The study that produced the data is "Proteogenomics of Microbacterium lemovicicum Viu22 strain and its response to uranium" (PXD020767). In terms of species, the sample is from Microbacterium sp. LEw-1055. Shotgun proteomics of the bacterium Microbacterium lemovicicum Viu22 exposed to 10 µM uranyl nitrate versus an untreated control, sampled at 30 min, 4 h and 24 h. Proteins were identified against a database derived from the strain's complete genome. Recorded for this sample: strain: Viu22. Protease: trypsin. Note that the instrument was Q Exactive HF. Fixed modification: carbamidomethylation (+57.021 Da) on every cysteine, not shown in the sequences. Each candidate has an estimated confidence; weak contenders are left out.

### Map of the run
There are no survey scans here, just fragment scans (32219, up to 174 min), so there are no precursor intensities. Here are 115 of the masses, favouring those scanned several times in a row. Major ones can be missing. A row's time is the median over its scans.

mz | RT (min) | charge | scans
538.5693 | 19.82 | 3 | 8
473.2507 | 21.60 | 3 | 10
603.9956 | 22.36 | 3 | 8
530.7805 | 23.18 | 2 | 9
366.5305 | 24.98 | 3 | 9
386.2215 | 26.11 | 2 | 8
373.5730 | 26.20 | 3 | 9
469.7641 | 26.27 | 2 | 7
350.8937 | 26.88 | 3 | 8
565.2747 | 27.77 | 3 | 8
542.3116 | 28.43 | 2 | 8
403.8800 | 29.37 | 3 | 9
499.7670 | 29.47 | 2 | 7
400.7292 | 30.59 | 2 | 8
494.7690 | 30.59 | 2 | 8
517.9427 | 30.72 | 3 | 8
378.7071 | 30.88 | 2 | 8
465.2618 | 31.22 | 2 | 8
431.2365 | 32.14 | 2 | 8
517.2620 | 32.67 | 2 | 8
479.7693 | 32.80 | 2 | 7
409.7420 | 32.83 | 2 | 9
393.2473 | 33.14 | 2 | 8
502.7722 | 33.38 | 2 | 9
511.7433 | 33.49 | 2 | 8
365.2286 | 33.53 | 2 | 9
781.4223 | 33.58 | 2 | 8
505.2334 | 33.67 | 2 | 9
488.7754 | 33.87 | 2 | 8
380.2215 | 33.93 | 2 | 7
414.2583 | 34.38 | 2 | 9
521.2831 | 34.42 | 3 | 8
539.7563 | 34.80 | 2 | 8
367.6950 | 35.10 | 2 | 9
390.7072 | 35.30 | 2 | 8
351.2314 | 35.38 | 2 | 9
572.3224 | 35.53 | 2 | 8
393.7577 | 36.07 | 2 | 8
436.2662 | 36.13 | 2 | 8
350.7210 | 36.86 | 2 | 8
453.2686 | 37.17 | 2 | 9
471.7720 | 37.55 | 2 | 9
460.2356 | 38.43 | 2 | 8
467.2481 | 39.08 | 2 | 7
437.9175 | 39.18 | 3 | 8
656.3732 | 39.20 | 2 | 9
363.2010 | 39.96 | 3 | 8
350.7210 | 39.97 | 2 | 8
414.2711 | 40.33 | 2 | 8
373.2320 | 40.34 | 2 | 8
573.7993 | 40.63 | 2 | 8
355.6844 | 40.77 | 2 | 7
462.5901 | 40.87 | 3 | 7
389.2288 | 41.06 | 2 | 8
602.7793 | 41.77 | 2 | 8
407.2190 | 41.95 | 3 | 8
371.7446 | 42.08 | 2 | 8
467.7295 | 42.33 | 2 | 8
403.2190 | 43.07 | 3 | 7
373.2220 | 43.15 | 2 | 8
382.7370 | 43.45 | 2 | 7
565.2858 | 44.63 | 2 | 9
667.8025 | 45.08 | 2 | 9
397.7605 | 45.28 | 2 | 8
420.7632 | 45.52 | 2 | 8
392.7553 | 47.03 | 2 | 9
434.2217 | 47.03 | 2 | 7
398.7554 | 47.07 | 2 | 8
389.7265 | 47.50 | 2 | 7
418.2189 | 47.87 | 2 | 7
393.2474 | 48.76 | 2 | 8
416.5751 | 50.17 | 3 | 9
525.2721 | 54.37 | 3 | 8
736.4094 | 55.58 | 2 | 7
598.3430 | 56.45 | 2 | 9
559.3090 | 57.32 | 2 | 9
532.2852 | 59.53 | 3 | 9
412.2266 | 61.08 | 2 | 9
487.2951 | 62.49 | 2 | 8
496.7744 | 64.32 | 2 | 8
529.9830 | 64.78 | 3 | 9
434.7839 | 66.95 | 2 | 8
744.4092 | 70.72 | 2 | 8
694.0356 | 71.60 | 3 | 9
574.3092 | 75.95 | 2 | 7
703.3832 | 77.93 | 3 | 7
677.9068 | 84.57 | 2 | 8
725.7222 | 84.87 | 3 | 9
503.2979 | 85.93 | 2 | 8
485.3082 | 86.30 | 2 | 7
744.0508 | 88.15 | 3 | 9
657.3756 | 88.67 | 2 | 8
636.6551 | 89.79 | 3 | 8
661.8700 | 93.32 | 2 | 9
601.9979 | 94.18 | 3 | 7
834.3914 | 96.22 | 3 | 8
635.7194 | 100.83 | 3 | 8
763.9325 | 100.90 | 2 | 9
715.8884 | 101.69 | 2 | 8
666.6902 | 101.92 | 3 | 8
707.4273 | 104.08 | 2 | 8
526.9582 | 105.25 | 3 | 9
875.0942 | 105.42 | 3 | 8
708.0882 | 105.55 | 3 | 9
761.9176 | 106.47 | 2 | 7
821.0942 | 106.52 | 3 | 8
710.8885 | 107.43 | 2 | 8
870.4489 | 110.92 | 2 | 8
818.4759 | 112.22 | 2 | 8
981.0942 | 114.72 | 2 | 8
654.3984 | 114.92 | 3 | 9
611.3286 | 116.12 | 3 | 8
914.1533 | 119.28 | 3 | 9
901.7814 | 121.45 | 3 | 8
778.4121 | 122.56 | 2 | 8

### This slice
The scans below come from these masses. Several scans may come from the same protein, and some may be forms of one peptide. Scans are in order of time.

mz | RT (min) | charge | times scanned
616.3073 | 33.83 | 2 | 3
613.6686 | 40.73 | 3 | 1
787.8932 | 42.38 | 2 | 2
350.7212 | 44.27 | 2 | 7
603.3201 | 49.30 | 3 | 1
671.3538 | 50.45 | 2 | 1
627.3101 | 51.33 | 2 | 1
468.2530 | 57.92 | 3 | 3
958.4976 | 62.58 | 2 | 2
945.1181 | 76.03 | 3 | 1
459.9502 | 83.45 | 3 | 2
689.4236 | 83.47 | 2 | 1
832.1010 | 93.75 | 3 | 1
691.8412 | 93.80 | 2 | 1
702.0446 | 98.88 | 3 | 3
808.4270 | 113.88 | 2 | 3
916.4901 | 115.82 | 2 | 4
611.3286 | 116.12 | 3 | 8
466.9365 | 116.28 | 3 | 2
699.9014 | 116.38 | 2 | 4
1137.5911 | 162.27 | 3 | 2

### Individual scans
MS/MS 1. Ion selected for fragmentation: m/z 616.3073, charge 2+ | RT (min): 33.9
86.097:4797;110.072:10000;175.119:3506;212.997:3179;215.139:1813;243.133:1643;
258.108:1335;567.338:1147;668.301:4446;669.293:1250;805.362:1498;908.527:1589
Assignments: 175.12 [y1 +R], 668.30 [y6], 805.36 [y7 +H], 243.13 [b2 +EI], 215.14 [a2], 86.10 [Imm-L/I], 110.07 [Imm-H]
Proposed peptide: EIALHGYESGR
How sure: 0.90
Source protein: Cytochrome bc1 complex cytochrome b subunit (DC432_02360, A0A2T7WW73, Microbacterium testaceum)

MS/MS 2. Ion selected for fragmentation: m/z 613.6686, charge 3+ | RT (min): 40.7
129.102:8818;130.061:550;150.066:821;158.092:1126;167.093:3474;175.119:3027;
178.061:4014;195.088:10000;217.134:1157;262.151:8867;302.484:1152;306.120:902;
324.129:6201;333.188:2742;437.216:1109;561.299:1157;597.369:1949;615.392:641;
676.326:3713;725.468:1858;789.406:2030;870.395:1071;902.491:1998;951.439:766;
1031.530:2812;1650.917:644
Assignments: 175.12 [y1 +R], 333.19 [y3 +SA], 561.30 [y5 +LD], 676.33 [y6 +D], 597.37 [b5], 725.47 [b6 +K], 158.09 [y1-NH3]
Proposed peptide: RVVIEKPFGHDLDSAR
How sure: 0.90
Likely interfering peptide: GHELLAEVDSR, 2+, precursor 613.31. Ions: 195.09 [b2], 262.15 [y2], 324.13 [b3], 437.22 [b4], 789.41 [y7], 902.49 [y8], 1031.53 [y9]

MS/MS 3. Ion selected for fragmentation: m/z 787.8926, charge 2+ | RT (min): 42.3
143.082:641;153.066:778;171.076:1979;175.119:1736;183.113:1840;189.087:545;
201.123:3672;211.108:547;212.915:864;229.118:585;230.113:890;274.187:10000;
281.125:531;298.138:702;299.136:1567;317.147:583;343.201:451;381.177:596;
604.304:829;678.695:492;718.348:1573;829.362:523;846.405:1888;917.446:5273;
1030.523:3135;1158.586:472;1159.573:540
Assignments: 175.12 [y1 +R], 274.19 [y2 +V], 604.30 [y6], 718.35 [y7 +N], 846.41 [y8 +Q], 917.45 [y9 +A], 1030.52 [y10 +L], 1158.59 [y11 +Q], 229.12 [b2 +EV], 211.11 [b2-H2O], 298.14 [b3-H2O], 201.12 [a2], 171.08 [int ST-H2O], 189.09 [int ST], 230.11 [int TQ], 299.14 [int STQ-H2O], 317.15 [int STQ]
Proposed peptide: EVSTQLAQNASGDVR
How sure: 0.99

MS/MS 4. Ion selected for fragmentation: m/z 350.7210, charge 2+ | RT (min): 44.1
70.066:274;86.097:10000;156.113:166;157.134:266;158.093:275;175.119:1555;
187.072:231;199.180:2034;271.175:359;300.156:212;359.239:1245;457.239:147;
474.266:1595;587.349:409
Assignments: 474.27 [y5], 587.35 [y6 +L], 457.24 [y5-NH3], 199.18 [a2], 86.10 [Imm-L/I]
Proposed peptide: ILAGAQK
How sure: 0.90

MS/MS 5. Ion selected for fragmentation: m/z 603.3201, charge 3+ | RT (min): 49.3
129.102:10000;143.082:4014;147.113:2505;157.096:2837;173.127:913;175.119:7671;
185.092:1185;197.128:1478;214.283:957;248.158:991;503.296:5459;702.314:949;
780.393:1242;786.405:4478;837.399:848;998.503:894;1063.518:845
Assignments: 175.12 [y1 +R], 503.30 [y4 +SLQ], 786.41 [y7 +APD], 998.50 [y9 +PD], 143.08 [b2 +AA], 157.10 [int PS-CO], 185.09 [int PS], 197.13 [int VP]
Proposed peptide: AAVPSLNRPDAPDSLQR at M+1
How sure: 0.80

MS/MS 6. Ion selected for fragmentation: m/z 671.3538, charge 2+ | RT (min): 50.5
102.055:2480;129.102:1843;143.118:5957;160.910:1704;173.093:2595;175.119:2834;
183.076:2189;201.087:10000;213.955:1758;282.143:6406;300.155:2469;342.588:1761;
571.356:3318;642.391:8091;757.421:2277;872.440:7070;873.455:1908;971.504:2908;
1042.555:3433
Assignments: 175.12 [y1 +R], 571.36 [y5], 642.39 [y6 +A], 757.42 [y7 +D], 872.44 [y8 +D], 1042.56 [y10 +AV], 201.09 [b2 +EA], 300.16 [b3 +V], 183.08 [b2-H2O], 282.14 [b3-H2O], 102.06 [a1], 173.09 [a2]
Proposed peptide: EAVAVDDAPTVVR
How sure: 0.99

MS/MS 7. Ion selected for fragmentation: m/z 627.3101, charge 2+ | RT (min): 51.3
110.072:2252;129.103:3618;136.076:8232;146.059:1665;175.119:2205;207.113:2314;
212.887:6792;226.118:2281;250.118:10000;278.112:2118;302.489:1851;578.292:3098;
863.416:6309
Assignments: 175.12 [y1 +R], 578.29 [y6], 863.42 [y9 +GLD], 278.11 [b2 +NY], 250.12 [a2], 136.08 [Imm-Y]
Proposed peptide: NYLGLDGTSASR
How sure: 0.90

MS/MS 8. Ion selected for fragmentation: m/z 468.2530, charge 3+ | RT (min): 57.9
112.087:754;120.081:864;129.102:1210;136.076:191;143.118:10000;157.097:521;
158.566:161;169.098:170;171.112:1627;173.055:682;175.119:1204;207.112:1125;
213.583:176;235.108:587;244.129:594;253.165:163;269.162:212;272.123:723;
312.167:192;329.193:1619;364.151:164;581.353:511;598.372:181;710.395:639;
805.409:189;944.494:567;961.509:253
Assignments: 175.12 [y1 +R], 329.19 [y3 +PG], 598.37 [y5 +LR], 961.51 [y8 +SFE], 171.11 [b2 +AV], 312.17 [y3-NH3], 581.35 [y5-NH3], 710.40 [y6-NH3], 944.49 [y8-NH3], 143.12 [a2], 129.10 [int GV-CO], 157.10 [int GV], 173.06 [int DG], 207.11 [int SF-CO], 235.11 [int SF], 244.13 [int GVS], 272.12 [int VDG], 364.15 [int SFE], 112.09 [Imm-R-NH3], 120.08 [Imm-F]
Proposed peptide: AVDGVSFELRPGR
How sure: 0.90

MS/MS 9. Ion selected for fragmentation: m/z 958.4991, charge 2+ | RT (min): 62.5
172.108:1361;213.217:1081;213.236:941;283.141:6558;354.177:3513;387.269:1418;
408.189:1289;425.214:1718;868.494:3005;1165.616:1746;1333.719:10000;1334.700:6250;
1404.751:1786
Assignments: 387.27 [y3 +LVR], 868.49 [y8], 1165.62 [y11 +PAE], 1333.72 [y13 +PA], 1404.75 [y14 +A], 283.14 [int PGQ], 354.18 [int APGQ], 425.21 [int PGQAA]
Proposed peptide: SAPGQAAPAPAEPTPADLVR
How sure: 0.90

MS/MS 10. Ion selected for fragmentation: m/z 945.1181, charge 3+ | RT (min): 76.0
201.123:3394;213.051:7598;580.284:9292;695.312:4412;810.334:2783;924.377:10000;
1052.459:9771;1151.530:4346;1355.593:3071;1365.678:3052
Assignments: 580.28 [y5], 695.31 [y6 +D], 810.33 [y7 +D], 924.38 [y8 +N], 1052.46 [y9 +K], 1151.53 [y10 +V], 1365.68 [y12 +TL], 201.12 [b2 +LS], 1355.59 [b12]
Proposed peptide: LSSDSAWEHDVQITLVKNDDYQGGR
How sure: 0.90

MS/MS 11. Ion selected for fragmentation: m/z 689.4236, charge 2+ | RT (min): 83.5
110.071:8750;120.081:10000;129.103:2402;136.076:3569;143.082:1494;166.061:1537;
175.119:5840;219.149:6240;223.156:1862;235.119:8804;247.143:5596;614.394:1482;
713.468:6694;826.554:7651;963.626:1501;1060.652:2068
Assignments: 175.12 [y1 +R], 614.39 [y6], 713.47 [y7 +V], 826.55 [y8 +I], 963.63 [y9 +H], 1060.65 [y10 +P], 247.14 [b2 +FV], 219.15 [a2], 143.08 [int AA], 235.12 [int PH], 110.07 [Imm-H], 120.08 [Imm-F]
Proposed peptide: FVAPHIVAALALR
How sure: 0.99

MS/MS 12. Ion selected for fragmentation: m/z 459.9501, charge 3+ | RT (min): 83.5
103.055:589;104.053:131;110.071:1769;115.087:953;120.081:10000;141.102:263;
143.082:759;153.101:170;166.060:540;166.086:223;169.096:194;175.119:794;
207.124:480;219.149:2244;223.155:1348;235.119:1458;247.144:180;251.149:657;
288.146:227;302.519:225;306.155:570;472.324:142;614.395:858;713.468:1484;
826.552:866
Same neutral mass as scan 11, in a different charge state and at about the same time. Shared peaks include scan 11's b2, y1, y6, y7 and y8.
Assignments: 175.12 [y1 +R], 472.32 [y4 +LAL], 614.40 [y6 +AA], 713.47 [y7 +V], 826.55 [y8 +I], 247.14 [b2 +FV], 219.15 [a2], 115.09 [int AA-CO], 141.10 [int AP-CO], 143.08 [int AA], 169.10 [int AP], 207.12 [int PH-CO], 223.16 [int HI-CO], 235.12 [int PH], 251.15 [int HI], 306.16 [int APH], 110.07 [Imm-H], 120.08 [Imm-F]
Proposed peptide: FVAPHIVAALALR
How sure: 0.99

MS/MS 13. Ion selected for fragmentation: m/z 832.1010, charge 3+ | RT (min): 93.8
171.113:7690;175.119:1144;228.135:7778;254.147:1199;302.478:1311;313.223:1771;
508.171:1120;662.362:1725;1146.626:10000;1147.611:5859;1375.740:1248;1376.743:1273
Assignments: 175.12 [y1 +R], 1146.63 [y10], 1375.74 [y12 +TK], 171.11 [b2 +VA], 228.14 [b3 +G], 1376.74 [y12 iso1]
Proposed peptide: VAGLTAGGDDYVTKPFSLEEVVAR
How sure: 0.60
Source protein: DNA-binding response regulator (MTE01_08690, A0A4Y3QIA3, Microbacterium testaceum), if the peptide is right

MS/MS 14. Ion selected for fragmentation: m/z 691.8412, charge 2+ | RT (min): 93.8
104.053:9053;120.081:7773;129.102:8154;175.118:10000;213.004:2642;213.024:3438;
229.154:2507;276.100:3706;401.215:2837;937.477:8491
Assignments: 175.12 [y1 +R], 401.22 [y3 +PE], 937.48 [y7], 276.10 [b3 +SGM], 104.05 [Imm-M], 120.08 [Imm-F]
Proposed peptide: SGMAVFFIEPER
How sure: 0.75

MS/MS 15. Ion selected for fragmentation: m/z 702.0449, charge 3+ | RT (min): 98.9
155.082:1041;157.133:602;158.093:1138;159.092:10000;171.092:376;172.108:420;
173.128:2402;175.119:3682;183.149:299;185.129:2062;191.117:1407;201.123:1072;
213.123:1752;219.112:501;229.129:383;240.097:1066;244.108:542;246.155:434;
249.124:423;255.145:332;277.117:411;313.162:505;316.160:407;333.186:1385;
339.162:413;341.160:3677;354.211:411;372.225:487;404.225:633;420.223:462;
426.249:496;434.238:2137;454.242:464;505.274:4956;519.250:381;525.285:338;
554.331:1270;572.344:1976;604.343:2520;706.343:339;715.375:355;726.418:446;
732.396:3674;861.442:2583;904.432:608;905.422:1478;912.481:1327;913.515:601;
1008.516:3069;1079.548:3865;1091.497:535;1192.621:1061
Assignments: 175.12 [y1 +R], 246.16 [y2 +A], 333.19 [y3 +S], 434.24 [y4 +T], 505.27 [y5 +A], 604.34 [y6 +V], 732.40 [y7 +Q], 861.44 [y8 +E], 1008.52 [y9 +F], 1079.55 [y10 +A], 1192.62 [y11 +I], 372.23 [b4], 572.34 [b6 +SI], 726.42 [b8 +PG], 912.48 [b9 +W], 158.09 [y1-NH3], 229.13 [y2-NH3], 316.16 [y3-NH3], 715.38 [y7-NH3], 255.15 [b3-H2O], 354.21 [b4-H2O], 554.33 [b6-H2O], 155.08 [int PG], 157.13 [int IA-CO], 173.13 [int SI-CO], 185.13 [int IA], 191.12 [int AF-CO], 201.12 [int SI], 219.11 [int AF], 244.11 [int GW], 249.12 [int FE-CO], 277.12 [int FE], 341.16 [int PGW], 454.24 [int IPGW], 525.29 [int PGWIA], 159.09 [Imm-W]
Proposed peptide: GSKVSIPGWIAFEQVATSAR
How sure: 0.99
Source protein: DNA-binding protein HU 1 (hup1, A0A147F494, Microbacterium testaceum)

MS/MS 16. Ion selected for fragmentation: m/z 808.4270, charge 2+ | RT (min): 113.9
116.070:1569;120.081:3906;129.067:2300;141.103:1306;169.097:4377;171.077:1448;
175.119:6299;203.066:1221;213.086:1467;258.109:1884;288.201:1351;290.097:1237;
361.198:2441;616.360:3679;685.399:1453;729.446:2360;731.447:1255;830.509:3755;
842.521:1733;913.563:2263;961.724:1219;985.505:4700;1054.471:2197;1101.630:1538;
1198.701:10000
Assignments: 175.12 [y1 +R], 288.20 [y2 +L], 616.36 [y5 +AAW], 729.45 [y6 +L], 842.52 [y7 +L], 913.56 [y8 +A], 1101.63 [y10 +ST], 1198.70 [y11 +P], 129.07 [b2 +GA], 203.07 [int SD], 290.10 [int SDS]
Proposed peptide: GASDSPSTALLAAWLR
How sure: 0.99

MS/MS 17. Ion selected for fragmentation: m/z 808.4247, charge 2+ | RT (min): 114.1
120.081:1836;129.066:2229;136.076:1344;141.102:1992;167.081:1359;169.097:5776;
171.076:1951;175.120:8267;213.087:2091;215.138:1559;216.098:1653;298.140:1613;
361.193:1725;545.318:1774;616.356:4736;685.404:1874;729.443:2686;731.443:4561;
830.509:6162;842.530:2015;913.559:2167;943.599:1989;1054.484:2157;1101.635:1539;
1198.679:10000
The same precursor as scan 16 and at about the same time. Shared peaks include scan 16's b2, y1, y5, y6, y7, y8, y10 and y11.
Assignments: 175.12 [y1 +R], 545.32 [y4 +AWL], 616.36 [y5 +A], 729.44 [y6 +L], 842.53 [y7 +L], 913.56 [y8 +A], 1101.64 [y10 +ST], 1198.68 [y11 +P], 129.07 [b2 +GA], 216.10 [b3 +S]
Proposed peptide: GASDSPSTALLAAWLR
How sure: 0.99

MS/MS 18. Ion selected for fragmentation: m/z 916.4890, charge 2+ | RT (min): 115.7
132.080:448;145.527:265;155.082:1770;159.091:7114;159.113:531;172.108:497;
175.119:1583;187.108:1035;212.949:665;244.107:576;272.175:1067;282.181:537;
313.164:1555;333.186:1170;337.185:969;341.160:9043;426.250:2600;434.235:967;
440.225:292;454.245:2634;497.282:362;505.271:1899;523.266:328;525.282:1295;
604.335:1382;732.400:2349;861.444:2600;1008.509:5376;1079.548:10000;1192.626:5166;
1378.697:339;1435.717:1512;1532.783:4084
Relative to scan 15, the neutral mass is about 272.15 Da lighter. Shared peaks include scan 15's y4, y5, y6, y7, y8, y9, y10 and y11.
Assignments: 175.12 [y1 +R], 333.19 [y3 +SA], 434.24 [y4 +T], 505.27 [y5 +A], 604.34 [y6 +V], 732.40 [y7 +Q], 861.44 [y8 +E], 1008.51 [y9 +F], 1079.55 [y10 +A], 1192.63 [y11 +I], 1378.70 [y12 +W], 1435.72 [y13 +G], 1532.78 [y14 +P], 187.11 [b2 +VS], 282.18 [b3-H2O], 159.11 [a2], 155.08 [int PG], 244.11 [int GW], 341.16 [int PGW], 454.25 [int IPGW], 525.28 [int PGWIA], 159.09 [Imm-W]
Proposed peptide: VSIPGWIAFEQVATSAR
How sure: 0.99
Source protein: DNA-binding protein HU 1 (hup1, A0A147F494, Microbacterium testaceum)

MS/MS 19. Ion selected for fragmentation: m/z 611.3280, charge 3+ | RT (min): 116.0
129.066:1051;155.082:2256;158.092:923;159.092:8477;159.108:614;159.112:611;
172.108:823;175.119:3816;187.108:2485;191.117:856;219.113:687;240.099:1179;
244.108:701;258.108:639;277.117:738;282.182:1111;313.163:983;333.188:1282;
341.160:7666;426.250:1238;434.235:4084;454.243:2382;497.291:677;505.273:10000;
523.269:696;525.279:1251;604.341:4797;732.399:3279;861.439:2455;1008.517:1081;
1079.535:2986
Same neutral mass as scan 18, at another charge and at about the same time. Shared peaks include scan 18's y1, y3, y4, y5, y6, y7, y8 and y9.
Assignments: 175.12 [y1 +R], 333.19 [y3 +SA], 434.24 [y4 +T], 505.27 [y5 +A], 604.34 [y6 +V], 732.40 [y7 +Q], 861.44 [y8 +E], 1008.52 [y9 +F], 187.11 [b2 +VS], 158.09 [y1-NH3], 282.18 [b3-H2O], 159.11 [a2], 155.08 [int PG], 191.12 [int AF-CO], 219.11 [int AF], 240.10 [int EQ-H2O], 244.11 [int GW], 258.11 [int EQ], 277.12 [int FE], 341.16 [int PGW], 454.24 [int IPGW], 525.28 [int PGWIA], 159.09 [Imm-W]
Proposed peptide: VSIPGWIAFEQVATSAR
How sure: 0.99
Source protein: DNA-binding protein HU 1 (hup1, A0A147F494, Microbacterium testaceum)

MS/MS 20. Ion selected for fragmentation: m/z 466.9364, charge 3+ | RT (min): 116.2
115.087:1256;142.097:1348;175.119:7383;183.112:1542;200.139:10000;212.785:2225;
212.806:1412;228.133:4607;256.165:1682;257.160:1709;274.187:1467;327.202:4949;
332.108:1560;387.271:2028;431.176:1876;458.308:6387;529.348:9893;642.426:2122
Assignments: 175.12 [y1 +R], 274.19 [y2 +V], 387.27 [y3 +L], 458.31 [y4 +A], 529.35 [y5 +A], 642.43 [y6 +L], 228.13 [b2 +NL], 327.20 [b3 +V], 257.16 [y2-NH3], 200.14 [a2], 256.17 [int LAA], 332.11 [int TDD], 431.18 [int VTDD]
Proposed peptide: NLVTDDVLAALVR
How sure: 0.99

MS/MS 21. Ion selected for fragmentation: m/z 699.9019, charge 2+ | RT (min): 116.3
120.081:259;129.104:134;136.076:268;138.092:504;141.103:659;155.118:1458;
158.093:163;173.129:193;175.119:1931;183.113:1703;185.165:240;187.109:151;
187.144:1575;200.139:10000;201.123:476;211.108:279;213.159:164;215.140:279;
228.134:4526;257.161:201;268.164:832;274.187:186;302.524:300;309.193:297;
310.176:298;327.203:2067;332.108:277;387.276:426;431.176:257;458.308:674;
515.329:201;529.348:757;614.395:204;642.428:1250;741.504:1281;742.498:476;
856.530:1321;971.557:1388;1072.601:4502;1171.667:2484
The same neutral mass as scan 20, at another charge and at about the same time. Shared peaks include scan 20's b2, b3, y1, y2, y3, y4, y5 and y6.
Assignments: 175.12 [y1 +R], 274.19 [y2 +V], 387.28 [y3 +L], 458.31 [y4 +A], 529.35 [y5 +A], 642.43 [y6 +L], 741.50 [y7 +V], 856.53 [y8 +D], 971.56 [y9 +D], 1072.60 [y10 +T], 1171.67 [y11 +V], 228.13 [b2 +NL], 327.20 [b3 +V], 158.09 [y1-NH3], 257.16 [y2-NH3], 211.11 [b2-NH3], 309.19 [b3-H2O], 310.18 [b3-NH3], 200.14 [a2], 173.13 [int VT-CO], 183.11 [int VT-H2O], 185.17 [int LV-CO], 201.12 [int VT], 213.16 [int LV], 332.11 [int TDD], 431.18 [int VTDD]
Proposed peptide: NLVTDDVLAALVR
How sure: 0.99

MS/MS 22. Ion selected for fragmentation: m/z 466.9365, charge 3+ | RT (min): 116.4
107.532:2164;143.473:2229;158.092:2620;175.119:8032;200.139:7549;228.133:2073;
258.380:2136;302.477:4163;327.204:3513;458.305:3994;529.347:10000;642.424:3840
The same precursor as scan 20 and at about the same time. Shared peaks include scan 20's b2, b3, y1, y4, y5 and y6.
Assignments: 175.12 [y1 +R], 458.31 [y4 +ALV], 529.35 [y5 +A], 642.42 [y6 +L], 228.13 [b2 +NL], 327.20 [b3 +V], 158.09 [y1-NH3], 200.14 [a2]
Proposed peptide: NLVTDDVLAALVR
How sure: 0.99

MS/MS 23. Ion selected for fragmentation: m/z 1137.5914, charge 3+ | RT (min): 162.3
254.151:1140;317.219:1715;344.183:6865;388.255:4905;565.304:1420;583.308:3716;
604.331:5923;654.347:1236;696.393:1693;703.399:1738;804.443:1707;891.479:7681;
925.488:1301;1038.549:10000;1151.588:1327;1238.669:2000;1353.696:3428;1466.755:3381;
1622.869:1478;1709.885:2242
Assignments: 317.22 [y3 +VAK], 388.26 [y4 +A], 604.33 [y6 +SE], 703.40 [y7 +V], 804.44 [y8 +T], 891.48 [y9 +S], 1038.55 [y10 +F], 1238.67 [y12 +SL], 1353.70 [y13 +D], 1622.87 [y16 +GVL], 1709.89 [y17 +S], 344.18 [b3 +TEL], 583.31 [b6-H2O], 696.39 [b7-H2O]
Proposed peptide: TELVASIASATGQSQSAVSGVLDSLFSTVSEAVAK
How sure: 0.90
Source protein: DNA-binding protein HU 1 (hup1, A0A147F494, Microbacterium testaceum)

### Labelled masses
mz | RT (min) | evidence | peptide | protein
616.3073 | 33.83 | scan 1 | EIALHGYESGR | Cytochrome bc1 complex cytochrome b subunit (A0A2T7WW73)
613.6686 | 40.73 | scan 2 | RVVIEKPFGHDLDSAR | -
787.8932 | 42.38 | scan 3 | EVSTQLAQNASGDVR | -
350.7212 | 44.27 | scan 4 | ILAGAQK | -
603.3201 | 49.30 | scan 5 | AAVPSLNRPDAPDSLQR at M+1 (uncertain) | -
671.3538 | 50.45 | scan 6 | EAVAVDDAPTVVR | -
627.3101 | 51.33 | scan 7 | NYLGLDGTSASR | -
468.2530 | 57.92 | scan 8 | AVDGVSFELRPGR | -
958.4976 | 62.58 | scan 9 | SAPGQAAPAPAEPTPADLVR | -
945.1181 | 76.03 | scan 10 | LSSDSAWEHDVQITLVKNDDYQGGR | -
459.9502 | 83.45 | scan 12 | FVAPHIVAALALR | -
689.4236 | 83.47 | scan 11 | FVAPHIVAALALR | -
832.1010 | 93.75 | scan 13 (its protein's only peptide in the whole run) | VAGLTAGGDDYVTKPFSLEEVVAR (uncertain) | DNA-binding response regulator (A0A4Y3QIA3), if the peptide is right (rests on one peptide)
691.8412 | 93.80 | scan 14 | SGMAVFFIEPER (uncertain) | -
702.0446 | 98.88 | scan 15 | GSKVSIPGWIAFEQVATSAR | hup1
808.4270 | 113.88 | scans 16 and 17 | GASDSPSTALLAAWLR | -
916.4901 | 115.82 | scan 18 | VSIPGWIAFEQVATSAR | hup1
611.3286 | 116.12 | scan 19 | VSIPGWIAFEQVATSAR | hup1
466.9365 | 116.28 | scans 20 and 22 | NLVTDDVLAALVR | -
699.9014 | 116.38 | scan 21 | NLVTDDVLAALVR | -
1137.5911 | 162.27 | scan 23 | TELVASIASATGQSQSAVSGVLDSLFSTVSEAVAK | hup1

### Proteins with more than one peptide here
- Scans 15, 18, 19 and 23: 3 peptides of DNA-binding protein HU 1 (hup1, A0A147F494, Microbacterium testaceum). These scans cover residues 9-63 of its 95 residues.